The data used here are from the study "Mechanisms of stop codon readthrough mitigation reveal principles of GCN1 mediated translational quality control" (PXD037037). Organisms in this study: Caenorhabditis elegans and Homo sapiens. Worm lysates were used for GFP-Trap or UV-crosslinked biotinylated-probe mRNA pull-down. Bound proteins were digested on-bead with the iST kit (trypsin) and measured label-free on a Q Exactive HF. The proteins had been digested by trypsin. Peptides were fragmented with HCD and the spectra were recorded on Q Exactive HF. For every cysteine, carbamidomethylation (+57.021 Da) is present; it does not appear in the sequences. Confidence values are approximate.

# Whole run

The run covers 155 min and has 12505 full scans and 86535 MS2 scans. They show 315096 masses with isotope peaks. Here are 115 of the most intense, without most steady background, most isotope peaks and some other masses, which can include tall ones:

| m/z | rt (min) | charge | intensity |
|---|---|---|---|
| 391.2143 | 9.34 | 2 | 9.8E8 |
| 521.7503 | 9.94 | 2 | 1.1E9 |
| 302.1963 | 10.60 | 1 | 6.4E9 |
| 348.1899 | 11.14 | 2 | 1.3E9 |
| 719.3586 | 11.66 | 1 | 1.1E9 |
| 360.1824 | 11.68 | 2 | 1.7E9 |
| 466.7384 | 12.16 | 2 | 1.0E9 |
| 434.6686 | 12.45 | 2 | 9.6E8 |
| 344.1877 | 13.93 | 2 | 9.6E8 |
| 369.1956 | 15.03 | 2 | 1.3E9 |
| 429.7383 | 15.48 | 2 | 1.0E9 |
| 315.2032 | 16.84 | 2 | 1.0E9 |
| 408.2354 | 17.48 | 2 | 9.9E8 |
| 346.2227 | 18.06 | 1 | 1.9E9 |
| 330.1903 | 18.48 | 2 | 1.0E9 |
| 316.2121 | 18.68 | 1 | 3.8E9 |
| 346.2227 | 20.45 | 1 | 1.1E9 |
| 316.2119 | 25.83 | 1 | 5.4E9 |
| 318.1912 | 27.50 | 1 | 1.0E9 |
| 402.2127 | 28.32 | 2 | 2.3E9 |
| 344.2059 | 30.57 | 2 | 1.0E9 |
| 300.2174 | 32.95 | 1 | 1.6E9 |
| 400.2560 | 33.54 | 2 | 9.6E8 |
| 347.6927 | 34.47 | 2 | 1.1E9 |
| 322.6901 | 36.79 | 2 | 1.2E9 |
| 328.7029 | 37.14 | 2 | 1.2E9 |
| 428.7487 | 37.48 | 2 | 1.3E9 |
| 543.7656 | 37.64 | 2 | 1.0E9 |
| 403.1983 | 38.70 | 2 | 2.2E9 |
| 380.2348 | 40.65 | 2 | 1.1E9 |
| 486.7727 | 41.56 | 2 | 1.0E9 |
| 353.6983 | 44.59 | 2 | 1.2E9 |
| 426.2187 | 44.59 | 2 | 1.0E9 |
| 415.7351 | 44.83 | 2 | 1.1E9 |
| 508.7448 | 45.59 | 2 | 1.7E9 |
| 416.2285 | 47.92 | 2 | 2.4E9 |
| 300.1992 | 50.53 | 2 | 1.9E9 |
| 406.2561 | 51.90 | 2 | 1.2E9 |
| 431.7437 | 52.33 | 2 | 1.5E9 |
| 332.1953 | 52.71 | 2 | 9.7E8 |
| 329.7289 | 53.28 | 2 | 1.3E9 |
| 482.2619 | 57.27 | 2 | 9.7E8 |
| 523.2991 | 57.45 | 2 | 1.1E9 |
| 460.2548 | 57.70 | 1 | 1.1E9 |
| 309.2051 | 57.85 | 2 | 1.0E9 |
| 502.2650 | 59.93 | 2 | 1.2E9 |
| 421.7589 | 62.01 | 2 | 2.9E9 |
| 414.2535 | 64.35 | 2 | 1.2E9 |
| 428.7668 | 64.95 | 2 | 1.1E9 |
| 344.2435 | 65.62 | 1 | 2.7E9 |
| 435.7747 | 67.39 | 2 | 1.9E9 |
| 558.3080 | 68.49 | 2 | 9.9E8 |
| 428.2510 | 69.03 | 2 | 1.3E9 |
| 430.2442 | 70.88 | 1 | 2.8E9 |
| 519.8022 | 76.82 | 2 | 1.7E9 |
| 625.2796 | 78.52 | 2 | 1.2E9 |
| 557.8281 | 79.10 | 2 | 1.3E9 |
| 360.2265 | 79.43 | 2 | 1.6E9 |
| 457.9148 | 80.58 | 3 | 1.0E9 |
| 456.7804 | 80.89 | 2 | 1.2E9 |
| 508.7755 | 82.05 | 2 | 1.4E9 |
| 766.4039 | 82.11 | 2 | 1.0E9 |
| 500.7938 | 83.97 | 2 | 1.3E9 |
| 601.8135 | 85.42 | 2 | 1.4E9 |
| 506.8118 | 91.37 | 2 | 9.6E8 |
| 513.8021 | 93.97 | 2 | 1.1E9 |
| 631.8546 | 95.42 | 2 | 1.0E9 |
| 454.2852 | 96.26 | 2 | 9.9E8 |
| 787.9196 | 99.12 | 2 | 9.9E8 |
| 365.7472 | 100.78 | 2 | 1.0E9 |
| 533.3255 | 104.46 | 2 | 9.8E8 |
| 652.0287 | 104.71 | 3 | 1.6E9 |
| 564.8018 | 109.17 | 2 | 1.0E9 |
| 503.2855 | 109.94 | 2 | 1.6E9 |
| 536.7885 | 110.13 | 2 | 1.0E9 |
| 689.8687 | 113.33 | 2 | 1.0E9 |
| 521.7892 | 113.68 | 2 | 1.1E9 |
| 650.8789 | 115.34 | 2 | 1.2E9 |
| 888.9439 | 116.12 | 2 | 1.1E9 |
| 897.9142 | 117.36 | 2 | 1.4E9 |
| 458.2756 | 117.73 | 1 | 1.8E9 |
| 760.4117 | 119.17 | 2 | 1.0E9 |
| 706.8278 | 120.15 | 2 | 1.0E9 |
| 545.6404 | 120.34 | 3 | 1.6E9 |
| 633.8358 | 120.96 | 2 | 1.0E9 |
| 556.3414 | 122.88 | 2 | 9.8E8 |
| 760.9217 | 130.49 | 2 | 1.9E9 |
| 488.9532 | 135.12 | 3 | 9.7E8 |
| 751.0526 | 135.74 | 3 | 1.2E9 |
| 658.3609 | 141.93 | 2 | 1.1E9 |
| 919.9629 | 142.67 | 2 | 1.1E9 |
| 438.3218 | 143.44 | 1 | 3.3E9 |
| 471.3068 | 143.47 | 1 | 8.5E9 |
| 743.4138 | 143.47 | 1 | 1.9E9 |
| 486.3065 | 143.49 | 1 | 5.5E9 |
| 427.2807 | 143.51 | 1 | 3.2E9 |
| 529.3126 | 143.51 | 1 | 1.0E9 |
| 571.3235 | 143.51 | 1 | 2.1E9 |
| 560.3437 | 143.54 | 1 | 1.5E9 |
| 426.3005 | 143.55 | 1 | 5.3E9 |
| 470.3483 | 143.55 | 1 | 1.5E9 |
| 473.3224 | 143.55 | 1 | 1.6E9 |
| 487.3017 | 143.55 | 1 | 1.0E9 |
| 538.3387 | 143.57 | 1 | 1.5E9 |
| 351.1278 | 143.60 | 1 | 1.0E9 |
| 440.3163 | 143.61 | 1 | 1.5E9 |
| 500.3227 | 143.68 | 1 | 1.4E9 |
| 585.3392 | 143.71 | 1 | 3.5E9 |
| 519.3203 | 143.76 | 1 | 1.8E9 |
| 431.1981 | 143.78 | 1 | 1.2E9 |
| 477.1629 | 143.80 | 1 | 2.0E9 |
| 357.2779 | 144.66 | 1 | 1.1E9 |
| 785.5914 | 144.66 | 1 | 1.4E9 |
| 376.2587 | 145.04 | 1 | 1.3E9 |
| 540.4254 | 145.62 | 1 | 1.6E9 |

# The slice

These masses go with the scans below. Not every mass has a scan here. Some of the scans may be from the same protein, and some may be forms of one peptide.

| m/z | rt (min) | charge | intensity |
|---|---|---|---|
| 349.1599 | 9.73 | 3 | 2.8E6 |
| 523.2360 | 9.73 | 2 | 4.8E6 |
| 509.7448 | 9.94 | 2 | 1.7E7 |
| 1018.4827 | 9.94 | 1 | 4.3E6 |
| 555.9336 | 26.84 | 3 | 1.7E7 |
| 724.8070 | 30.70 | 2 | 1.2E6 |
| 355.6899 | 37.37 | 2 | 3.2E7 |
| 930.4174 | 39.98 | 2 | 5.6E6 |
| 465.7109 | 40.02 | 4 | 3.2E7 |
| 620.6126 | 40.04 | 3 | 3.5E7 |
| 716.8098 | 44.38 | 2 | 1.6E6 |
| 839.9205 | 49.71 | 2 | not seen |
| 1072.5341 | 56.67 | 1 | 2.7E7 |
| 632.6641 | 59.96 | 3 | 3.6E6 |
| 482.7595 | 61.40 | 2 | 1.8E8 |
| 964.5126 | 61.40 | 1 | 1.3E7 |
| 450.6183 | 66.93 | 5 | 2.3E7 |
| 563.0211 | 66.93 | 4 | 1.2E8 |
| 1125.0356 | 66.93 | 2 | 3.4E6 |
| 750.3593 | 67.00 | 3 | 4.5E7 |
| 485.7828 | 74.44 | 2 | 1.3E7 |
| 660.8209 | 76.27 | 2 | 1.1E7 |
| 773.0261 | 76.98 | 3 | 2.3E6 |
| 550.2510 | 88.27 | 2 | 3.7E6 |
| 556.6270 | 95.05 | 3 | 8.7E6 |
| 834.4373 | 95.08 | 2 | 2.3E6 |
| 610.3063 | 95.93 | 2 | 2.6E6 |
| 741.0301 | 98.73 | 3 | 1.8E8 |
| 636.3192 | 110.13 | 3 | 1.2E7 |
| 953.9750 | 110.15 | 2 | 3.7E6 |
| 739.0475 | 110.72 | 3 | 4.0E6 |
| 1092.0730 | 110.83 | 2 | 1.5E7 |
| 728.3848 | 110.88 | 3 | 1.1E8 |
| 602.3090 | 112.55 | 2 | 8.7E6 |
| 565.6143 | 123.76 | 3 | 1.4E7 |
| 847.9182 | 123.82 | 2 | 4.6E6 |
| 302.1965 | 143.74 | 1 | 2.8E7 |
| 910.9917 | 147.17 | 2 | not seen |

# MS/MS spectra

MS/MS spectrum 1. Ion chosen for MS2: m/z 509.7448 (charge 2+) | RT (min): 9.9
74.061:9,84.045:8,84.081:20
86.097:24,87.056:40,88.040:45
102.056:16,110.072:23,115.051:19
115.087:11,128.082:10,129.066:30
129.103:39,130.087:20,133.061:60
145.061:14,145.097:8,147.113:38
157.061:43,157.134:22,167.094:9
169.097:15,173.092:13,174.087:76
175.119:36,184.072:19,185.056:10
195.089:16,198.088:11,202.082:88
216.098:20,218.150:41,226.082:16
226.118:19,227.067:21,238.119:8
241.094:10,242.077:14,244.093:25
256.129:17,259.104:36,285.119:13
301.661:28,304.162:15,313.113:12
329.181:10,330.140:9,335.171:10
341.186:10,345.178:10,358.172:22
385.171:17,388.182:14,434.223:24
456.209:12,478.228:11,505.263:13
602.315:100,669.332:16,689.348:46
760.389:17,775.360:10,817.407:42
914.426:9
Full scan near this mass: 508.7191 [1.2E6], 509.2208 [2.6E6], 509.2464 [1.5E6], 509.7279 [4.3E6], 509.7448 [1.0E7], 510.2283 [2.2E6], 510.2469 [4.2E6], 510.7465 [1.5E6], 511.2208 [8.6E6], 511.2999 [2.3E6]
Top candidate: NSGASPASEAK (0.99)
Protein: GDP-fucose transporter (nstp-10, Q968A5)
Assigned peaks: [(84.045, "imm(E-H2O)"), (84.081, "imm(K-NH3)"), (87.056, "a1"), (102.056, "imm(E)"), (129.066, "int GA"), (129.103, "y1-H2O"), (130.087, "y1-NH3"), (145.061, "int SG"), (147.113, "y1"), (169.097, "int PA"), (174.087, "a2"), (184.072, "b2-H2O"), (185.056, "b2-NH3"), (198.088, "int SGA-H2O"), (202.082, "b2"), (216.098, "int SGA"), (218.150, "y2"), (238.119, "int ASP-H2O"), (241.094, "b3-H2O"), (242.077, "b3-NH3"), (256.129, "int ASP"), (259.104, "b3"), (301.661, "y6++"), (313.113, "b4-NH3"), (329.181, "y3-H2O"), (330.140, "b4"), (345.178, "y7++"), (385.171, "int PASE"), (434.223, "y4"), (456.209, "int PASEA"), (505.263, "y5"), (602.315, "y6"), (689.348, "y7"), (760.389, "y8"), (817.407, "y9")]

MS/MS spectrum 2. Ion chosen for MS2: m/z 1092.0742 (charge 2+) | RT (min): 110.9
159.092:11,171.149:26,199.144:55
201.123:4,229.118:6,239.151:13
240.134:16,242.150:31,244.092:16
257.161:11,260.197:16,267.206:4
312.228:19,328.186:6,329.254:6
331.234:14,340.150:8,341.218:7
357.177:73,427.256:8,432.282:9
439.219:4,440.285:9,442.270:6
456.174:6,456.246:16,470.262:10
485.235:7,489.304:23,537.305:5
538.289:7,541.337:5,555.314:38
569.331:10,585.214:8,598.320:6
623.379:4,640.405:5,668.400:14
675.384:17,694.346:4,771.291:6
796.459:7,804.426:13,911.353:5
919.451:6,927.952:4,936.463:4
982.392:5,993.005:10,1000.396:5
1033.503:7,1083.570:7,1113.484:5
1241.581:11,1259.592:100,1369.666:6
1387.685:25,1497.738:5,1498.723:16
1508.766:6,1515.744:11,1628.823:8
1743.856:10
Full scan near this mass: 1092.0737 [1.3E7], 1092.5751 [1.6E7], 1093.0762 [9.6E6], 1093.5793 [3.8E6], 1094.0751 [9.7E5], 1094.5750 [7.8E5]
Top candidate: VVLQDIQKPENDEWGTALK (0.99)
Protein: Ferritin (ftn-2, Q9TYS3)
Assigned peaks: [(159.092, "imm(W)"), (171.149, "a2"), (199.144, "b2"), (201.123, "int DI-CO"), (229.118, "int DI"), (242.150, "int LQ"), (244.092, "int QD"), (257.161, "int QK"), (260.197, "y2"), (312.228, "b3"), (331.234, "y3"), (341.218, "int VLQ"), (357.177, "int LQD"), (432.282, "y4"), (440.285, "b4"), (456.174, "int PEND"), (456.246, "int VLQD"), (470.262, "int LQDI"), (485.235, "int QDIQ"), (489.304, "y5"), (537.305, "b5-H2O"), (538.289, "b5-NH3"), (555.314, "b5"), (585.214, "int PENDE"), (640.405, "a6"), (668.400, "b6"), (675.384, "y6"), (694.346, "y12++"), (771.291, "int PENDEW"), (796.459, "b7"), (804.426, "y7"), (919.451, "y8"), (927.952, "y16-NH3++"), (936.463, "y16++"), (993.005, "y17++"), (1033.503, "y9"), (1241.581, "y11-H2O"), (1259.592, "y11"), (1369.666, "y12-H2O"), (1387.685, "y12"), (1497.738, "y13-H2O"), (1498.723, "y13-NH3"), (1508.766, "b13"), (1515.744, "y13"), (1628.823, "y14"), (1743.856, "y15")]

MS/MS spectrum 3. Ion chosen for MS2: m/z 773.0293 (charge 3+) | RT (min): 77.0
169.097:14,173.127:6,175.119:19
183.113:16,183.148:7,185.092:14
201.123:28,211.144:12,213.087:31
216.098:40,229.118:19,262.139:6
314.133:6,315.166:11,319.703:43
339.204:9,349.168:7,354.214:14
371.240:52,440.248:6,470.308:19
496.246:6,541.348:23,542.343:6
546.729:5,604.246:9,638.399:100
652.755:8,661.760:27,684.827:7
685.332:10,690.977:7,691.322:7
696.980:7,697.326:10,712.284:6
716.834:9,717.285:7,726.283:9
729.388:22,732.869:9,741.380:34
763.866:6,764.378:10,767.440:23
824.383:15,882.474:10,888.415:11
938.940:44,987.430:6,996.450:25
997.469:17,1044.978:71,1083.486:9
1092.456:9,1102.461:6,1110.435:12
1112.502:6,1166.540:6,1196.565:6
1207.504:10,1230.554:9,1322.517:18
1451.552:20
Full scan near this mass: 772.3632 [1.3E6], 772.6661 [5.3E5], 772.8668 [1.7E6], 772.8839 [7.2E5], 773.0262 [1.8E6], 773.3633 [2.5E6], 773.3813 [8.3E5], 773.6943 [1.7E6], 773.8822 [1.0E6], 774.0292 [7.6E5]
Top candidate: LDPDTQSRYEDDDEPAVPVR (0.99)
Protein: Nuclear RNA export factor 1 (nxf-1, Q9XVS7)
Assigned peaks: [(169.097, "int PA"), (175.119, "y1"), (185.092, "int DP-CO"), (201.123, "a2"), (213.087, "int DP"), (216.098, "int QS"), (229.118, "b2"), (314.133, "int PDT"), (319.703, "y6++"), (354.214, "y3-NH3"), (371.240, "y3"), (470.308, "y4"), (541.348, "y5"), (638.399, "y6"), (767.440, "y7"), (824.383, "y14++"), (882.474, "y8"), (888.415, "y15++"), (938.940, "y16++"), (996.450, "y17++"), (1044.978, "y18++")]

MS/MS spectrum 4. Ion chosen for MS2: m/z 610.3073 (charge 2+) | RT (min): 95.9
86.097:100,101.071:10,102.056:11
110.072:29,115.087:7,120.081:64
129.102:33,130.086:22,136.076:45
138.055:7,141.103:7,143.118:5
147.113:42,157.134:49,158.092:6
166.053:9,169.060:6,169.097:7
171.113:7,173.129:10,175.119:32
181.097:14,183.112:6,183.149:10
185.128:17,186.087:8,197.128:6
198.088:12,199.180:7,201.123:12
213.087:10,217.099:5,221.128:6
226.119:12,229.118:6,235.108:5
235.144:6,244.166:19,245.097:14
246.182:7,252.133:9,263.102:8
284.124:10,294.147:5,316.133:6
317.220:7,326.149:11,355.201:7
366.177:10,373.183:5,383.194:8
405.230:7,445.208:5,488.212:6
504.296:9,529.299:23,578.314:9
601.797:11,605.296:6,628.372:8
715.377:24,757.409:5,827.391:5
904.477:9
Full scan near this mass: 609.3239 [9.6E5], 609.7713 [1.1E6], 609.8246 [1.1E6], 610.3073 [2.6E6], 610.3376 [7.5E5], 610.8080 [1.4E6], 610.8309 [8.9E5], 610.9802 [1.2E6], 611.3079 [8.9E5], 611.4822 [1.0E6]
Top candidate: M(ox)PAFEVPDAVK (0.99)
Protein: Large ribosomal subunit protein mL37 (mrpl-37, O18199)
Assigned peaks: [(102.056, "imm(E)"), (120.081, "imm(F)"), (129.102, "y1-H2O"), (130.086, "y1-NH3"), (147.113, "y1"), (181.097, "b2-CH4SO"), (217.099, "a2"), (245.097, "b2"), (246.182, "y2"), (252.133, "b3-CH4SO"), (284.124, "int PDA"), (316.133, "b3"), (317.220, "y3"), (383.194, "int VPDA"), (445.208, "int PAFE"), (529.299, "y5"), (601.797, "prec-NH3++"), (628.372, "y6"), (757.409, "y7"), (904.477, "y8")]

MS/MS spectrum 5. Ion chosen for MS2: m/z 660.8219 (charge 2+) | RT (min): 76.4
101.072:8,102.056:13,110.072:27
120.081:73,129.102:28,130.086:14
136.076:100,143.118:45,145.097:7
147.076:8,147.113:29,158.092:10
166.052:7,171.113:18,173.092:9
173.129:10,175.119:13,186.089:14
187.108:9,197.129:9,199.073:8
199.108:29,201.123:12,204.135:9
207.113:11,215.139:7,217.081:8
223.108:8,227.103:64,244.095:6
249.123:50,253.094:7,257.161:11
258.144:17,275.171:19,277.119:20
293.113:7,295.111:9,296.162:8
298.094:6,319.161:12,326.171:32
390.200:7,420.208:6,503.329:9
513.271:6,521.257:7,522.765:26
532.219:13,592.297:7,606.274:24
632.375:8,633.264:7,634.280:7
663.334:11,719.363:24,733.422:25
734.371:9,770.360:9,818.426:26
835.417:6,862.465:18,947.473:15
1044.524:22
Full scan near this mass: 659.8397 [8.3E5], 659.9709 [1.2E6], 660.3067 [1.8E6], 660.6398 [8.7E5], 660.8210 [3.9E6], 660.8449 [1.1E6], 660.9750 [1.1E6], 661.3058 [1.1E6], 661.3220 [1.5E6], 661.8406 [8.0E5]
Top candidate: FEPEVLSEDQK (0.99)
Protein: Mitochondrial import receptor subunit tomm-70 (tomm-70, Q02335)
Assigned peaks: [(101.072, "imm(Q)"), (102.056, "imm(E)"), (120.081, "imm(F)"), (129.102, "y1-H2O"), (130.086, "y1-NH3"), (147.113, "y1"), (249.123, "a2"), (257.161, "y2-H2O"), (258.144, "y2-NH3"), (275.171, "y2"), (277.119, "b2"), (326.171, "int PEV"), (390.200, "y3"), (522.765, "y9++"), (606.274, "y5"), (719.363, "y6"), (818.426, "y7"), (947.473, "y8"), (1044.524, "y9")]

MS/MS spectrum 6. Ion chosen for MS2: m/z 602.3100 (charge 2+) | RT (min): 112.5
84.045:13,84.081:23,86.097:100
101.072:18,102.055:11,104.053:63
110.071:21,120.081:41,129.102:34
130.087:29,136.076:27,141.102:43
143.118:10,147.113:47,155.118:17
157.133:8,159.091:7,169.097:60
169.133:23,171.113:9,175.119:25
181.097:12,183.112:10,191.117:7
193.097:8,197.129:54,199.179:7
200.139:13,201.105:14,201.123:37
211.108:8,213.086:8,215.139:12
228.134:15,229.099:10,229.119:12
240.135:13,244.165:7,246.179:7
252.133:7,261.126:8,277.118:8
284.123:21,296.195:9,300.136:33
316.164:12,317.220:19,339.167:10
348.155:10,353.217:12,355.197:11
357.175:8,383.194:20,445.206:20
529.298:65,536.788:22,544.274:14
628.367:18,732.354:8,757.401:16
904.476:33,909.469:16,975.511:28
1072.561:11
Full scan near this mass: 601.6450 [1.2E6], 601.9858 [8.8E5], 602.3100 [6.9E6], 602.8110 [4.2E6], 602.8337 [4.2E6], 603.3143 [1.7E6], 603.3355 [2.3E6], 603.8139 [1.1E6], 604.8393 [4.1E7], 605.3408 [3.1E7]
Against scan 4, this peptide measures about 15.99 Da lighter. Shared peaks include scan 4's y1, y2, y3, y5, y6, y7 and y8. Shifted by that mass: scan 4's b2 to 229.099, b3 to 300.136.
Top candidate: MPAFEVPDAVK (0.99)
Protein: Large ribosomal subunit protein mL37 (mrpl-37, O18199)
Assigned peaks: [(84.045, "imm(E-H2O)"), (84.081, "imm(K-NH3)"), (102.055, "imm(E)"), (104.053, "imm(M)"), (120.081, "imm(F)"), (129.102, "y1-H2O"), (130.087, "y1-NH3"), (147.113, "y1"), (201.105, "a2"), (229.099, "b2"), (246.179, "y2"), (284.123, "int PDA"), (300.136, "b3"), (316.164, "int PAF"), (317.220, "y3"), (348.155, "int AFE"), (383.194, "int VPDA"), (445.206, "int PAFE"), (529.298, "y5"), (536.788, "y10++"), (544.274, "int PAFEV"), (628.367, "y6"), (757.401, "y7"), (904.476, "y8"), (975.511, "y9"), (1072.561, "y10")]

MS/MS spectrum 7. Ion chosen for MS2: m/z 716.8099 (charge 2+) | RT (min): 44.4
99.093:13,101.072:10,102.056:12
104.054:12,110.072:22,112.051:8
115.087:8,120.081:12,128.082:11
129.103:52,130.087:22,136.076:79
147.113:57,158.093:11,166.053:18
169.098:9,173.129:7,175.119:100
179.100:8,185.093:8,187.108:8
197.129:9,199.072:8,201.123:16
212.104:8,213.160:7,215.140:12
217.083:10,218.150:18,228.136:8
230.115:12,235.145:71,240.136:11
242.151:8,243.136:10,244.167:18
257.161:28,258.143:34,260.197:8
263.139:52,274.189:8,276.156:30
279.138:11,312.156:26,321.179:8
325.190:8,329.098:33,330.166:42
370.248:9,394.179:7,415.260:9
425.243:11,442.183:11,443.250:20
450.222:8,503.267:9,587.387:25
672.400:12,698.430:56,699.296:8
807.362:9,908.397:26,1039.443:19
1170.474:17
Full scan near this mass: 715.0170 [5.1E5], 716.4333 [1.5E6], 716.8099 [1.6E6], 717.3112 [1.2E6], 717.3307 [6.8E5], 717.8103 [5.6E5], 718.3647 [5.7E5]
Top candidate: VYMMTNNEESSK (0.99)
Protein: Mitochondrial import receptor subunit tomm-70 (tomm-70, Q02335)
Assigned peaks: [(102.056, "imm(E)"), (104.054, "imm(M)"), (129.103, "y1-H2O"), (130.087, "y1-NH3"), (136.076, "imm(Y)"), (147.113, "y1"), (235.145, "a2"), (263.139, "b2"), (321.179, "y3"), (394.179, "b3"), (450.222, "y4"), (807.362, "y7"), (908.397, "y8"), (1039.443, "y9"), (1170.474, "y10")]

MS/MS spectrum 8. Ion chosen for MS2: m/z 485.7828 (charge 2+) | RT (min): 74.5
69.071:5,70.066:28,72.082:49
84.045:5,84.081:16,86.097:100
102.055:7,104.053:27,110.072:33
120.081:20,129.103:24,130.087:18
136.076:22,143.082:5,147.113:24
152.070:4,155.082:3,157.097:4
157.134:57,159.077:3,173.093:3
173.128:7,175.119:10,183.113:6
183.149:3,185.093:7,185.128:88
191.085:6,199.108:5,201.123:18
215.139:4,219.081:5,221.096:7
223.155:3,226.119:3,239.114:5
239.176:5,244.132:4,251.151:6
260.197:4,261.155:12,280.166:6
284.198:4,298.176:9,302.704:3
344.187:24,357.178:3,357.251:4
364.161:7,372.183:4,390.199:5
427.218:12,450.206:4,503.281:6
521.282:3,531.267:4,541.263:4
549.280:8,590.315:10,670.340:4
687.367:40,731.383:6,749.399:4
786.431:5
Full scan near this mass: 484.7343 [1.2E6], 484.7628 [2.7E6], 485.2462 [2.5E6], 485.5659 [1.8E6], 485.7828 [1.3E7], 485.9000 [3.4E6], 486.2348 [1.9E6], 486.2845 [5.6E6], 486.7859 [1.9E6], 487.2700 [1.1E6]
Top candidate: ALVPSLENK (0.99)
Protein: RNA polymerase Rpb4/RPC9 core domain-containing protein (rpb-4, O02092)
Assigned peaks: [(70.066, "imm(P)"), (72.082, "imm(V)"), (84.045, "imm(E-H2O)"), (84.081, "imm(K-NH3)"), (86.097, "imm(L/I)"), (102.055, "imm(E)"), (129.103, "y1-H2O"), (130.087, "y1-NH3"), (147.113, "y1"), (157.097, "int PS-CO"), (157.134, "a2"), (173.128, "int SL-CO"), (183.113, "int SL-H2O"), (185.093, "int PS"), (185.128, "b2"), (201.123, "int SL"), (244.132, "y2-NH3"), (261.155, "y2"), (280.166, "int PSL-H2O"), (284.198, "b3"), (298.176, "int PSL"), (344.187, "y6++"), (357.178, "int LEN"), (390.199, "y3"), (427.218, "int PSLE"), (503.281, "y4"), (541.263, "int PSLEN"), (590.315, "y5"), (670.340, "y6-NH3"), (687.367, "y6"), (786.431, "y7")]

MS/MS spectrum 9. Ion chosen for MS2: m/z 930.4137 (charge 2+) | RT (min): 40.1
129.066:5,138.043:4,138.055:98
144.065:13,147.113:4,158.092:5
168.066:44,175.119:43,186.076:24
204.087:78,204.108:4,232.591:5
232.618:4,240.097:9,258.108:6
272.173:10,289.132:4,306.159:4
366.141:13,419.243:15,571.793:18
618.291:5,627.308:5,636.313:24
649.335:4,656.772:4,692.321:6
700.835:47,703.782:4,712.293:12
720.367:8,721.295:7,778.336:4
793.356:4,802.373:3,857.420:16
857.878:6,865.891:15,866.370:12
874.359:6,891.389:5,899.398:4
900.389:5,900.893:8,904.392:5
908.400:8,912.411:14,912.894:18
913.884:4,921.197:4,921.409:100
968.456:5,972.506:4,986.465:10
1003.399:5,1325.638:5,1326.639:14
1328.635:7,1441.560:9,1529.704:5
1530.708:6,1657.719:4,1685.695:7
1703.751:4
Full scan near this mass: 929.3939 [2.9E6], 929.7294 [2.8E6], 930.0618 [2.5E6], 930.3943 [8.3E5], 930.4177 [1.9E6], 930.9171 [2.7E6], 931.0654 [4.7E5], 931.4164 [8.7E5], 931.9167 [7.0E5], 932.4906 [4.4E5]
Top candidate: EQSDEEREHATELMR (0.99)
Protein: Ferritin (ftn-2, Q9TYS3)
Assigned peaks: [(158.092, "y1-NH3"), (175.119, "y1"), (240.097, "b2-H2O"), (258.108, "b2"), (289.132, "y2-NH3"), (306.159, "y2"), (419.243, "y3"), (571.793, "y9++"), (627.308, "y10-H2O++"), (636.313, "y10++"), (649.335, "y5"), (656.772, "b11++"), (692.321, "y11-NH3++"), (700.835, "y11++"), (712.293, "b12-H2O++"), (720.367, "y6"), (721.295, "b12++"), (793.356, "y13-NH3++"), (857.420, "y7"), (865.891, "y14++"), (874.359, "b7"), (921.409, "prec-H2O++"), (968.456, "y8-H2O"), (986.465, "y8"), (1003.399, "b8"), (1441.560, "b12"), (1657.719, "a14"), (1685.695, "b14")]

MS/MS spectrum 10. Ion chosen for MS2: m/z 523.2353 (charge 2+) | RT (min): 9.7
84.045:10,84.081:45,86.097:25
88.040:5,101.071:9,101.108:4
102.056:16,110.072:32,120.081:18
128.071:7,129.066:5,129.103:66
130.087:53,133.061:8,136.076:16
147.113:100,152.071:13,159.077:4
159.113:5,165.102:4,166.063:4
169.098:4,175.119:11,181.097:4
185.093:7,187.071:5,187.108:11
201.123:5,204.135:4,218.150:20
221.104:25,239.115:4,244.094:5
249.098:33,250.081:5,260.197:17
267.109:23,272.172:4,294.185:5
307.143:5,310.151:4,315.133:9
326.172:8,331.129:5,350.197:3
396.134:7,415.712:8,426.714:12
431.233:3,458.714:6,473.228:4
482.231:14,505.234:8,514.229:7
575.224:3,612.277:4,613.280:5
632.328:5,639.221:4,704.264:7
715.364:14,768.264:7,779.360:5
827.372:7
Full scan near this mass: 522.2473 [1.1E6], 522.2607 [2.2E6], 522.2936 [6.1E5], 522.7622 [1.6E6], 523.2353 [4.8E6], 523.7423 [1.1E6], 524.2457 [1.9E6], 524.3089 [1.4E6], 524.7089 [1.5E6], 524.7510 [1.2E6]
Top candidate: EHM(ox)ENELK (0.99)
Protein: Large ribosomal subunit protein mL37 (mrpl-37, O18199)
Assigned peaks: [(84.045, "imm(E-H2O)"), (84.081, "imm(K-NH3)"), (86.097, "imm(L/I)"), (101.108, "imm(K)"), (102.056, "a1"), (110.072, "imm(H)"), (129.103, "y1-H2O"), (130.087, "y1-NH3"), (147.113, "y1"), (239.115, "a2"), (244.094, "int EN"), (249.098, "b2-H2O"), (260.197, "y2"), (267.109, "b2"), (396.134, "b3-H2O"), (426.714, "y7-CH4SO++"), (458.714, "y7++"), (514.229, "prec-H2O++"), (632.328, "y5"), (639.221, "b5-H2O"), (715.364, "y6-CH4SO"), (768.264, "b6-H2O"), (779.360, "y6")]

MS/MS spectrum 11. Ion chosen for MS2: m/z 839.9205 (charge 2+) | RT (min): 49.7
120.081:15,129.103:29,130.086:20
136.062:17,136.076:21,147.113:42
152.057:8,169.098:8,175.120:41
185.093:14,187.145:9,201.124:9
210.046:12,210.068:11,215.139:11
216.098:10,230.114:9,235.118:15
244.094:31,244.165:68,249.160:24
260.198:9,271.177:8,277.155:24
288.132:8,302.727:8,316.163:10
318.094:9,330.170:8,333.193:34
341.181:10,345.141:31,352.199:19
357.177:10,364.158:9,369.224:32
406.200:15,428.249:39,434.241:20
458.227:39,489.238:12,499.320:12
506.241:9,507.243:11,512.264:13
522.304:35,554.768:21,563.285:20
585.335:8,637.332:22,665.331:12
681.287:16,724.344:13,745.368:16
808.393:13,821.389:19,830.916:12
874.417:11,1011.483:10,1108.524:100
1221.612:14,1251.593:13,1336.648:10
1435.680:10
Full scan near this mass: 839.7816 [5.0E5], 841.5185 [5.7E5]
Top candidate: LTQDLPHETSEPSPK (0.99)
Protein: Phosphoinositide phospholipase C (CELE_R06B9.5, Q9U397)
Assigned peaks: [(129.103, "y1-H2O"), (130.086, "y1-NH3"), (147.113, "y1"), (187.145, "a2"), (215.139, "b2"), (244.165, "y2"), (345.141, "int TQD"), (357.177, "int QDL"), (428.249, "y4"), (458.227, "b4"), (506.241, "y9++"), (554.768, "y10++"), (681.287, "int PHETSE"), (724.344, "y13-NH3++"), (745.368, "y7"), (830.916, "prec-H2O++"), (874.417, "y8"), (1011.483, "y9"), (1108.524, "y10"), (1221.612, "y11"), (1251.593, "b11"), (1336.648, "y12"), (1435.680, "b13")]

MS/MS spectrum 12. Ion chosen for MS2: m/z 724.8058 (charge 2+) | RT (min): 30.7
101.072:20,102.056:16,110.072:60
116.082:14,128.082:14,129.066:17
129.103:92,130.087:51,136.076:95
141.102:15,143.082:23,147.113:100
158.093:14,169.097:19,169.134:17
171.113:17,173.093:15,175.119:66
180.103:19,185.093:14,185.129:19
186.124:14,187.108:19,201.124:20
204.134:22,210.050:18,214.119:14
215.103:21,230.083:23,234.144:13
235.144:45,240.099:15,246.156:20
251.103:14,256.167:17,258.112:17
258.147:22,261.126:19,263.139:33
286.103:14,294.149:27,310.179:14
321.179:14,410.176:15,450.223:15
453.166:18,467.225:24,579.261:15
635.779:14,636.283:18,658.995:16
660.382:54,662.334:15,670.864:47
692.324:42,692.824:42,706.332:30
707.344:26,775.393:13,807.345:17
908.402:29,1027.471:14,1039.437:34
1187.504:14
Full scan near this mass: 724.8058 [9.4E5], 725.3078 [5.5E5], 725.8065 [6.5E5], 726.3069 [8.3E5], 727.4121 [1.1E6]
Compared with scan 7, this peptide measures about 15.99 Da heavier. The peaks in common include scan 7's b2, y1, y3, y4, y7, y8 and y9. Moved by the same mass: scan 7's b3 to 410.176.
Top candidate: VYM(ox)MTNNEESSK (0.99)
Protein: Mitochondrial import receptor subunit tomm-70 (tomm-70, Q02335)
Assigned peaks: [(102.056, "imm(E)"), (129.103, "y1-H2O"), (130.087, "y1-NH3"), (136.076, "imm(Y)"), (147.113, "y1"), (234.144, "y2"), (235.144, "a2"), (263.139, "b2"), (321.179, "y3"), (410.176, "b3"), (450.223, "y4"), (579.261, "y5"), (807.345, "y7"), (908.402, "y8"), (1039.437, "y9")]

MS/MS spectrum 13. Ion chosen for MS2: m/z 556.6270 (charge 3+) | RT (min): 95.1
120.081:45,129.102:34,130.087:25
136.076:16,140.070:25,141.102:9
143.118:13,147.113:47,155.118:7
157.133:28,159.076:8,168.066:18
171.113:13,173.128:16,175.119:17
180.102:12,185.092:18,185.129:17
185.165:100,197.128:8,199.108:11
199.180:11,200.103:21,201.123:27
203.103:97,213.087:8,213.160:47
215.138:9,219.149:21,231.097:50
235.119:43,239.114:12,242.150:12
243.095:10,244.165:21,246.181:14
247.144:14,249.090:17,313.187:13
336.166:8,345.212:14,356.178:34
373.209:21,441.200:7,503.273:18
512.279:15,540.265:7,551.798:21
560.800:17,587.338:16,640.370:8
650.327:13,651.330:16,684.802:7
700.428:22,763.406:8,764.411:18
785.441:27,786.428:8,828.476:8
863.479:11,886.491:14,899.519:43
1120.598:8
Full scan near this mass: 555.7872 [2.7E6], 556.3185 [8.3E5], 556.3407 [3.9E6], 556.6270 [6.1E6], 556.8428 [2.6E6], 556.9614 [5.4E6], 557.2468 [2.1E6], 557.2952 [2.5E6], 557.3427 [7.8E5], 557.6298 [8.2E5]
Top candidate: TEFVAPHTPDVEVVK (0.99)
Protein: Cathepsin B-like cysteine proteinase 4 (cpr-4, P43508)
Assigned peaks: [(120.081, "imm(F)"), (129.102, "y1-H2O"), (130.087, "y1-NH3"), (147.113, "y1"), (173.128, "y3++"), (203.103, "a2"), (213.087, "b2-H2O"), (231.097, "b2"), (246.181, "y2"), (336.166, "int PHT"), (441.200, "int PDVE"), (503.273, "y9-H2O++"), (512.279, "y9++"), (540.265, "int PDVEV"), (551.798, "y10-H2O++"), (560.800, "y10++"), (785.441, "y7"), (886.491, "y8"), (1120.598, "y10")]

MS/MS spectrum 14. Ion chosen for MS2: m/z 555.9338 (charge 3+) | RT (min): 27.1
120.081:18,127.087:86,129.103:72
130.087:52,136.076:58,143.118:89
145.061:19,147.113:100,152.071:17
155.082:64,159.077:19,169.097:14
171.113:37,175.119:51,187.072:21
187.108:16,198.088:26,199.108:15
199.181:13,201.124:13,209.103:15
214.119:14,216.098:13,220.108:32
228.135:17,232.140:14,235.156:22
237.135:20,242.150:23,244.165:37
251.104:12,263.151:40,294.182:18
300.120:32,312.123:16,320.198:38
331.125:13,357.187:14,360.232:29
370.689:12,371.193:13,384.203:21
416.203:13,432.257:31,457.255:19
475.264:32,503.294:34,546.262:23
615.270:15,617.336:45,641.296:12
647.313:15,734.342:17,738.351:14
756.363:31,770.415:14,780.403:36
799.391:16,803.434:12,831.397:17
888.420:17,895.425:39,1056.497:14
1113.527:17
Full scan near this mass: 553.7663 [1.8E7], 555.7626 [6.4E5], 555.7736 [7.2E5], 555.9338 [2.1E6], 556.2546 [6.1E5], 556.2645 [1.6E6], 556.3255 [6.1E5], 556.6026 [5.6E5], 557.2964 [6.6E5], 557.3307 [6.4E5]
Top candidate: unassigned

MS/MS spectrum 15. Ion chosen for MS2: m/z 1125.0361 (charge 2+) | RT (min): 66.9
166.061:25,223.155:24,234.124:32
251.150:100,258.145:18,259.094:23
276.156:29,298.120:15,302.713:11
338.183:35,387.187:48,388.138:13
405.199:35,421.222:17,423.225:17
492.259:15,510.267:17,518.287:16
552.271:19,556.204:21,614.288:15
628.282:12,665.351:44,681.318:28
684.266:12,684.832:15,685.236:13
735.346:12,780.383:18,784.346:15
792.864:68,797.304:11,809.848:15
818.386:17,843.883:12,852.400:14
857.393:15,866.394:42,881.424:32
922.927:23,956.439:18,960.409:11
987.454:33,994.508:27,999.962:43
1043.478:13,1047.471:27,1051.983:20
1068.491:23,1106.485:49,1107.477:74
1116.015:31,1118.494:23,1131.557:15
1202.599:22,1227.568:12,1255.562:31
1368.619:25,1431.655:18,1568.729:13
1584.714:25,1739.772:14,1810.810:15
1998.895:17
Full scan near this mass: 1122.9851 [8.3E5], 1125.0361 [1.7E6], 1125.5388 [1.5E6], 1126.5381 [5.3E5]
Top candidate: LHSTAGNHNDAHLTDFIEEK (0.99)
Protein: Ferritin (ftn-2, Q9TYS3)
Assigned peaks: [(223.155, "a2"), (251.150, "b2"), (258.145, "y2-H2O"), (259.094, "int EE"), (276.156, "y2"), (338.183, "b3"), (387.187, "y3-H2O"), (405.199, "y3"), (421.222, "b4-H2O"), (492.259, "b5-H2O"), (510.267, "b5"), (518.287, "y4"), (628.282, "b12++"), (665.351, "y5"), (681.318, "b7"), (684.832, "b13++"), (735.346, "b14++"), (780.383, "y6"), (784.346, "b15-NH3++"), (792.864, "b15++"), (818.386, "b8"), (857.393, "b16-H2O++"), (866.394, "b16++"), (881.424, "y7"), (922.927, "b17++"), (956.439, "y17++"), (987.454, "b18++"), (994.508, "y8"), (999.962, "y18++"), (1043.478, "b19-NH3++"), (1047.471, "b10"), (1051.983, "b19++"), (1068.491, "y19++"), (1116.015, "prec-H2O++"), (1118.494, "b11"), (1131.557, "y9"), (1202.599, "y10"), (1227.568, "a12"), (1255.562, "b12"), (1368.619, "b13"), (1431.655, "y12"), (1568.729, "y13"), (1584.714, "b15"), (1739.772, "y15"), (1810.810, "y16"), (1998.895, "y18")]

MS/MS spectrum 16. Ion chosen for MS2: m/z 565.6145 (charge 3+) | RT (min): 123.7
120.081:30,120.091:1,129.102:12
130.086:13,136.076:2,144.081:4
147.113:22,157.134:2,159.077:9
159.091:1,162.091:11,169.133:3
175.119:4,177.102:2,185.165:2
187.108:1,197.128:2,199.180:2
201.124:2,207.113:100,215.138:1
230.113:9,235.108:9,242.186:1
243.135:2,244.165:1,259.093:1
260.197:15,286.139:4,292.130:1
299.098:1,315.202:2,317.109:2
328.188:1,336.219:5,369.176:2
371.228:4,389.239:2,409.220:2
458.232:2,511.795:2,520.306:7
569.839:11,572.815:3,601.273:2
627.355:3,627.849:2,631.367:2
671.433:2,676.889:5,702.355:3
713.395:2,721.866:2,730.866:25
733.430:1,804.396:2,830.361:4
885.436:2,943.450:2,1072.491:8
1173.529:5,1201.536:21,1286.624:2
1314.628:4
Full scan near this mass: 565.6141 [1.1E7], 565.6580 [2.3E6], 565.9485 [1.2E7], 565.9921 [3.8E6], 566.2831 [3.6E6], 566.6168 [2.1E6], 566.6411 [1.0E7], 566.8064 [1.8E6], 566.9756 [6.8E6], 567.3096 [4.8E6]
Top candidate: SFGGSDLERDLEEIK (0.99)
Protein: Mitochondrial import receptor subunit tomm-70 (tomm-70, Q02335)
Assigned peaks: [(120.081, "imm(F)"), (129.102, "y1-H2O"), (130.086, "y1-NH3"), (147.113, "y1"), (207.113, "a2"), (215.138, "int LE-CO"), (235.108, "b2"), (242.186, "y2-H2O"), (243.135, "int LE"), (259.093, "int EE"), (260.197, "y2"), (292.130, "b3"), (317.109, "int GGSD"), (371.228, "y3-H2O"), (389.239, "y3"), (572.815, "y9++"), (631.367, "y5"), (702.355, "y12++"), (721.866, "y13-H2O++"), (730.866, "y13++"), (804.396, "y14++")]

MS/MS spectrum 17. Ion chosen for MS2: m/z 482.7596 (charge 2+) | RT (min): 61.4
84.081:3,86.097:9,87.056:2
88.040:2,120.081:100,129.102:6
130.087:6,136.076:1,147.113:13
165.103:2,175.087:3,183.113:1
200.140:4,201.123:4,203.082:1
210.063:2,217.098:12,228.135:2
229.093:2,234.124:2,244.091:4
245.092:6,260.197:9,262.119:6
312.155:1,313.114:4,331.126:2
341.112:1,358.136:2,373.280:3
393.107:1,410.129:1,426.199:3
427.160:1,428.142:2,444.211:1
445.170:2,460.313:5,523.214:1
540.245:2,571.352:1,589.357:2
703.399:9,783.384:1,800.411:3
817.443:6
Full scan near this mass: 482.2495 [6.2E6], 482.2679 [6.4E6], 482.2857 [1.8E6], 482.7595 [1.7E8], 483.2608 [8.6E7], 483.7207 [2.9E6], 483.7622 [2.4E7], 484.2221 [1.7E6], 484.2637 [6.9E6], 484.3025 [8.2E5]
Top candidate: FNNESLLK (0.99)
Protein: Ferritin (ftn-2, Q9TYS3)
Assigned peaks: [(84.081, "imm(K-NH3)"), (86.097, "imm(L/I)"), (87.056, "imm(N)"), (120.081, "imm(F)"), (129.102, "y1-H2O"), (130.087, "y1-NH3"), (147.113, "y1"), (183.113, "int SL-H2O"), (201.123, "int SL"), (229.093, "int NN"), (234.124, "a2"), (244.091, "int NE"), (245.092, "b2-NH3"), (260.197, "y2"), (262.119, "b2"), (313.114, "int NES-H2O"), (331.126, "int NES"), (358.136, "int NNE"), (373.280, "y3"), (444.211, "int NESL"), (445.170, "int NNES"), (460.313, "y4"), (589.357, "y5"), (703.399, "y6"), (800.411, "y7-NH3"), (817.443, "y7")]

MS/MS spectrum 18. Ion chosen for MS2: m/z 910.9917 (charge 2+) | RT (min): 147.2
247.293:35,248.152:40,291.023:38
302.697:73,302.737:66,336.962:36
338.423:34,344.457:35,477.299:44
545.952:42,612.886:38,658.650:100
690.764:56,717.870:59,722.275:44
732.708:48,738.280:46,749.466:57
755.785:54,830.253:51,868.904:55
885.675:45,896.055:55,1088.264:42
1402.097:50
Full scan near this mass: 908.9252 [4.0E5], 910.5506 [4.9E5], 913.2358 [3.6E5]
Top candidate: MGVPPYQALDFDVLKK (0.60)
Protein: Isoform 2 of Putative protein MSS51 homolog, mitochondrial (MSS51, Q4VC12-2, Homo sapiens) (or a close relative), if the peptide is right
Assigned peaks: [(749.466, "y6")]

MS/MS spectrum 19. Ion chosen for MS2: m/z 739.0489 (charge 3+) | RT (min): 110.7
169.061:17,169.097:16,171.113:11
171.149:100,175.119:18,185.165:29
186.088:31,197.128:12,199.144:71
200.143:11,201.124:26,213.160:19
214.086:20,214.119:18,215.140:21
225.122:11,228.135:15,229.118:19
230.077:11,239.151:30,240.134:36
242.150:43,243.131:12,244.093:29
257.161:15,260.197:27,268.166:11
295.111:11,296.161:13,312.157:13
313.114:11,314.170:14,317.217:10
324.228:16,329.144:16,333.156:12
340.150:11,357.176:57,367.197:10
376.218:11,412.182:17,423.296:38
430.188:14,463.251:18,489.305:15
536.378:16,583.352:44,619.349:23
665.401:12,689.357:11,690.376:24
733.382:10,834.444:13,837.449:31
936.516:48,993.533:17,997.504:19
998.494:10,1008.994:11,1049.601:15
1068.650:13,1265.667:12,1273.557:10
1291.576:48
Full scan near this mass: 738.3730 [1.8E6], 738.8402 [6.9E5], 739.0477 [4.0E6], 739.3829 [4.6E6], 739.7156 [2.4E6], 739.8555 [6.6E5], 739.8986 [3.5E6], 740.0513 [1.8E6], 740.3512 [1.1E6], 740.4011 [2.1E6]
Top candidate: VVLQDIQKPENDEW(diox)GTALK (0.35)
Protein: Ferritin (ftn-2, Q9TYS3), if the peptide is right
Assigned peaks: [(171.149, "a2"), (199.144, "b2"), (260.197, "y2"), (357.176, "int LQD"), (489.305, "y5"), (689.357, "y6-H2O"), (690.376, "b12++"), (733.382, "prec-NH3+++"), (1008.994, "y17++"), (1273.557, "y11-H2O"), (1291.576, "y11")]

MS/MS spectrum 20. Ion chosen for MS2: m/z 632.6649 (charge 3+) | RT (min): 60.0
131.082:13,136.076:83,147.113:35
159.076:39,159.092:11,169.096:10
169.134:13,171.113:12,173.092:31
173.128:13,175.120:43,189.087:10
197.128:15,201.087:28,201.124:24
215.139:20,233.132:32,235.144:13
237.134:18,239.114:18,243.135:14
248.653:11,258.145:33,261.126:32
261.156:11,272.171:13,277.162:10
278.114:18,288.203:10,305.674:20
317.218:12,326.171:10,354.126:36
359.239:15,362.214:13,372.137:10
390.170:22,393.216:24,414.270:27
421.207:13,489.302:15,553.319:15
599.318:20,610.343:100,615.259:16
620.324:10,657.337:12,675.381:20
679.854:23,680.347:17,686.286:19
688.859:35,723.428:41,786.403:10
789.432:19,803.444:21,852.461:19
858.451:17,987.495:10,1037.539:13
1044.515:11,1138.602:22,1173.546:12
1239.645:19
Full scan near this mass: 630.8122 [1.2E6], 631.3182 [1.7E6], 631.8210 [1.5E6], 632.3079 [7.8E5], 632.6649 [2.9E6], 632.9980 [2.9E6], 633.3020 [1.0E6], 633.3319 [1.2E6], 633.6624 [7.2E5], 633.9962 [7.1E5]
Top candidate: TGVYVHTTGQELGGHAIR (0.99)
Protein: Cathepsin B-like cysteine proteinase 4 (cpr-4, P43508)
Assigned peaks: [(131.082, "a2"), (136.076, "imm(Y)"), (159.076, "b2"), (171.113, "int LG"), (175.120, "y1"), (215.139, "int EL-CO"), (237.134, "int VH"), (239.114, "int HT"), (243.135, "int EL"), (248.653, "y4++"), (258.145, "b3"), (277.162, "y5++"), (288.203, "y2"), (305.674, "y6++"), (359.239, "y3"), (362.214, "y7++"), (393.216, "a4"), (421.207, "b4"), (553.319, "y5"), (610.343, "y6"), (620.324, "y12++"), (657.337, "b6"), (679.854, "y13-H2O++"), (680.347, "y13-NH3++"), (688.859, "y13++"), (723.428, "y7"), (852.461, "y8"), (1037.539, "y10"), (1044.515, "b10"), (1138.602, "y11"), (1173.546, "b11"), (1239.645, "y12")]

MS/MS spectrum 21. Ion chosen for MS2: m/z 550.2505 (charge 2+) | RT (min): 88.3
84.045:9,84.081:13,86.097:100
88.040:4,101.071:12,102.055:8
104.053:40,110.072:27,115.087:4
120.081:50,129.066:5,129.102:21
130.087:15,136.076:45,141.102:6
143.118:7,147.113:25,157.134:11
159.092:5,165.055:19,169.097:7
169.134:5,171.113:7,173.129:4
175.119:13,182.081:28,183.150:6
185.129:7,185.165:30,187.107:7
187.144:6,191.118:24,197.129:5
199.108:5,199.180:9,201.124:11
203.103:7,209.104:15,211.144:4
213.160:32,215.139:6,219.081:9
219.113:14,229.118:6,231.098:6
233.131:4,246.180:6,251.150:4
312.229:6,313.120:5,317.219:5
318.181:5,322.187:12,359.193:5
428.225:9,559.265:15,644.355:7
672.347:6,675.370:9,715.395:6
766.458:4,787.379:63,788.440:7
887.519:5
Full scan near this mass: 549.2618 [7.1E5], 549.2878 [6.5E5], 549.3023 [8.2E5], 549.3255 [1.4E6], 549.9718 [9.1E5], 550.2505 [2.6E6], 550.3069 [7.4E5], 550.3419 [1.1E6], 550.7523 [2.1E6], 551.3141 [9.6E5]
Top candidate: RAAEMLDMY (0.95)
Protein: Mitochondrial import receptor subunit tomm-70 (tomm-70, Q02335)
Assigned peaks: [(84.045, "imm(E-H2O)"), (86.097, "imm(L/I)"), (88.040, "imm(D)"), (102.055, "imm(E)"), (104.053, "imm(M)"), (136.076, "imm(Y)"), (182.081, "y1"), (313.120, "y2"), (428.225, "b4"), (559.265, "b5"), (644.355, "a6"), (672.347, "b6"), (787.379, "b7")]
Probably mixed in: VLVLGETAAVK, charge 2, m/z 550.34; its peaks: y1 147.113, b2 213.160, y2 246.180, b3 312.229, y3 317.219, y7 675.370, y9 887.519

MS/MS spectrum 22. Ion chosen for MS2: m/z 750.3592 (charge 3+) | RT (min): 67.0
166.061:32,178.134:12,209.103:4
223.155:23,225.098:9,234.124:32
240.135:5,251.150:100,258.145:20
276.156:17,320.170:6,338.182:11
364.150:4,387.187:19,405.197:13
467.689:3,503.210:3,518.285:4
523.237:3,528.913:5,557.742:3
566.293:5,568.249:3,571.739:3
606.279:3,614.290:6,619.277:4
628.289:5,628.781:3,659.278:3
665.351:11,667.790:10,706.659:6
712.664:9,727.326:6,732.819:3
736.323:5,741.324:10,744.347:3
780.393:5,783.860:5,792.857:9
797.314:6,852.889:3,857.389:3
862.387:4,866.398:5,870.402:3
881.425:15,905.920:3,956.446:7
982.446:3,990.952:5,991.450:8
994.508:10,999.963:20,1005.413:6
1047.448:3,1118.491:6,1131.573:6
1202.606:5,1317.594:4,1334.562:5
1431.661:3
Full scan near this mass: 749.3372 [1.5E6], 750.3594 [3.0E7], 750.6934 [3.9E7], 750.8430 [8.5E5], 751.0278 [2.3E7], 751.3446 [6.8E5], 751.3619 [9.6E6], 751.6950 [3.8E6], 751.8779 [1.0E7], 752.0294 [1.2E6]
Same neutral mass as scan 15, in a different charge state and at about the same time. Recurring here: scan 15's y5, y7, y8, y9, y10, y12, y17++ and y18++.
Top candidate: LHSTAGNHNDAHLTDFIEEK (0.99)
Protein: Ferritin (ftn-2, Q9TYS3)
Assigned peaks: [(209.103, "int AH"), (223.155, "a2"), (225.098, "int HS"), (251.150, "b2"), (258.145, "y2-H2O"), (276.156, "y2"), (320.170, "b3-H2O"), (338.182, "b3"), (364.150, "int TDF"), (387.187, "y3-H2O"), (405.197, "y3"), (518.285, "y4"), (566.293, "y9++"), (619.277, "b12-H2O++"), (628.289, "b12++"), (665.351, "y5"), (712.664, "y19+++"), (744.347, "prec-H2O+++"), (783.860, "b15-H2O++"), (792.857, "b15++"), (857.389, "b16-H2O++"), (866.398, "b16++"), (870.402, "y15++"), (881.425, "y7"), (905.920, "y16++"), (956.446, "y17++"), (990.952, "y18-H2O++"), (991.450, "y18-NH3++"), (994.508, "y8"), (999.963, "y18++"), (1047.448, "b10"), (1118.491, "b11"), (1131.573, "y9"), (1202.606, "y10"), (1431.661, "y12")]

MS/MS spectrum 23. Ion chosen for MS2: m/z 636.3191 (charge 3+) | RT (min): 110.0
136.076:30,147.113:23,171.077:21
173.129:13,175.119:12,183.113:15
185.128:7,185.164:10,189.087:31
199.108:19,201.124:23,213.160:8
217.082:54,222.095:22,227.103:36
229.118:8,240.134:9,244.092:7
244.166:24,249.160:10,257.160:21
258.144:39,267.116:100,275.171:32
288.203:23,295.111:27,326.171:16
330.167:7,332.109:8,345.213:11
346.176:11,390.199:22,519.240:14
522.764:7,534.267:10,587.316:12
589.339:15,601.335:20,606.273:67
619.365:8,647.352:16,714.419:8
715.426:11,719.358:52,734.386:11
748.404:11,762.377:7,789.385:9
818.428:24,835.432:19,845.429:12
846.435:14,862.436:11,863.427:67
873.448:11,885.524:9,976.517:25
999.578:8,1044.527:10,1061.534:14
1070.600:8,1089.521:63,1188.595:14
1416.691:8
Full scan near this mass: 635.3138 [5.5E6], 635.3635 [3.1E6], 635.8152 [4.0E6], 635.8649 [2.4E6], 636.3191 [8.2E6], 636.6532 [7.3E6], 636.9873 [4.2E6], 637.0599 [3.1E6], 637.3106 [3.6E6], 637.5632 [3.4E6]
Relative to scan 5, this peptide measures about 586.31 Da heavier. Shared peaks include scan 5's y1, y2, y3, y5, y6, y7, y9 and y9++. Shifted by that mass: that scan's b2 to 863.427 (b7 here).
Top candidate: TDLTRFEPEVLSEDQK (0.99)
Protein: Mitochondrial import receptor subunit tomm-70 (tomm-70, Q02335)
Assigned peaks: [(147.113, "y1"), (173.129, "int LS-CO"), (183.113, "int LS-H2O"), (185.164, "int VL-CO"), (189.087, "a2"), (199.108, "int EP-CO"), (201.124, "int LS"), (213.160, "int VL"), (217.082, "b2"), (227.103, "int EP"), (229.118, "int DL"), (244.092, "int DQ"), (257.160, "y2-H2O"), (258.144, "y2-NH3"), (275.171, "y2"), (326.171, "int PEV"), (330.167, "b3"), (332.109, "int SED"), (390.199, "y3"), (519.240, "y4"), (522.764, "y9++"), (534.267, "int TRFE"), (587.316, "b5"), (606.273, "y5"), (719.358, "y6"), (734.386, "b6"), (818.428, "y7"), (835.432, "a7"), (863.427, "b7"), (1044.527, "y9"), (1061.534, "a9"), (1089.521, "b9"), (1188.595, "b10")]

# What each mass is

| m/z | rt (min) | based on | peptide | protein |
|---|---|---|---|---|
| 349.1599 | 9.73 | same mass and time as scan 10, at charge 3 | EHM(ox)ENELK | mrpl-37 |
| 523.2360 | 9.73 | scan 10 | EHM(ox)ENELK | mrpl-37 |
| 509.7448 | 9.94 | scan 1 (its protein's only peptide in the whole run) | NSGASPASEAK | nstp-10 (rests on one peptide) |
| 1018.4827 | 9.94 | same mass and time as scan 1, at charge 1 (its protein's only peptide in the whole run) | NSGASPASEAK | nstp-10 (rests on one peptide) |
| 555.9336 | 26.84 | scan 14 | unassigned | - |
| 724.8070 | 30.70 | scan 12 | VYM(ox)MTNNEESSK | tomm-70 |
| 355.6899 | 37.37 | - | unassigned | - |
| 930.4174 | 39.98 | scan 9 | EQSDEEREHATELMR | ftn-2 |
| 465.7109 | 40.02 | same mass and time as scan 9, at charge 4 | EQSDEEREHATELMR | ftn-2 |
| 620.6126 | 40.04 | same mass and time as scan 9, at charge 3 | EQSDEEREHATELMR | ftn-2 |
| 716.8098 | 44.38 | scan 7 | VYMMTNNEESSK | tomm-70 |
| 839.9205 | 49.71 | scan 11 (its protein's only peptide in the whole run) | LTQDLPHETSEPSPK | Phosphoinositide phospholipase C (Q9U397) (rests on one peptide) |
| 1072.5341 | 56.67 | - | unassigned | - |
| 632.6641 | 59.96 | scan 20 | TGVYVHTTGQELGGHAIR | cpr-4 |
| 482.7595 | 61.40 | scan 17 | FNNESLLK | ftn-2 |
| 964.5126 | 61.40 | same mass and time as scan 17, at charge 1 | FNNESLLK | ftn-2 |
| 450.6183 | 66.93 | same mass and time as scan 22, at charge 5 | LHSTAGNHNDAHLTDFIEEK | ftn-2 |
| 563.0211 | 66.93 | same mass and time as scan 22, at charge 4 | LHSTAGNHNDAHLTDFIEEK | ftn-2 |
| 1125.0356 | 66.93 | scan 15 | LHSTAGNHNDAHLTDFIEEK | ftn-2 |
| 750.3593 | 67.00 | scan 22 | LHSTAGNHNDAHLTDFIEEK | ftn-2 |
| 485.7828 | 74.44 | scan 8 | ALVPSLENK | rpb-4 |
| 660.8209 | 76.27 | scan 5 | FEPEVLSEDQK | tomm-70 |
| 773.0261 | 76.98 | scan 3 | LDPDTQSRYEDDDEPAVPVR | nxf-1 |
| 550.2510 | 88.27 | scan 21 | RAAEMLDMY | tomm-70 |
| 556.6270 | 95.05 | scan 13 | TEFVAPHTPDVEVVK | cpr-4 |
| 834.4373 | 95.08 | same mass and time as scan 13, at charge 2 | TEFVAPHTPDVEVVK | cpr-4 |
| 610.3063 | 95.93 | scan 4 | M(ox)PAFEVPDAVK | mrpl-37 |
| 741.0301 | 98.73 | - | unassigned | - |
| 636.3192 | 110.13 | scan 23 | TDLTRFEPEVLSEDQK | tomm-70 |
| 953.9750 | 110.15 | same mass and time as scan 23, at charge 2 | TDLTRFEPEVLSEDQK | tomm-70 |
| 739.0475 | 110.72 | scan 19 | VVLQDIQKPENDEW(diox)GTALK (only a guess) | ftn-2, if the peptide is right |
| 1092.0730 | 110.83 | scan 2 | VVLQDIQKPENDEWGTALK | ftn-2 |
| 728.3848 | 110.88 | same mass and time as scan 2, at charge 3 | VVLQDIQKPENDEWGTALK | ftn-2 |
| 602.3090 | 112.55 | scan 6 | MPAFEVPDAVK | mrpl-37 |
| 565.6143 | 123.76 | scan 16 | SFGGSDLERDLEEIK | tomm-70 |
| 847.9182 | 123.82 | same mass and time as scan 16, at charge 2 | SFGGSDLERDLEEIK | tomm-70 |
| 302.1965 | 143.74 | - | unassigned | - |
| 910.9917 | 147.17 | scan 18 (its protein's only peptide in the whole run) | MGVPPYQALDFDVLKK (uncertain) | MSS51 (or a close relative), if the peptide is right (rests on one peptide) |

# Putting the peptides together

- Scans 2, 9, 15, 17 and 22: 4 peptides of Ferritin (ftn-2, Q9TYS3). These scans cover residues 53-67, 76-94 and 105-132 of its 170 residues. Scan 19 may belong here too.
- Scans 4, 6 and 10: 2 peptides of Large ribosomal subunit protein mL37 (mrpl-37, O18199). These scans cover residues 32-42 and 70-77 of its 432 residues.
- Scans 5, 7, 12, 16, 21 and 23: 5 peptides of Mitochondrial import receptor subunit tomm-70 (tomm-70, Q02335). These scans cover residues 34-48, 208-223, 441-452 and 561-569 of its 569 residues.
- Scans 13 and 20: 2 peptides of Cathepsin B-like cysteine proteinase 4 (cpr-4, P43508). These scans cover residues 59-73 and 267-284 of its 335 residues.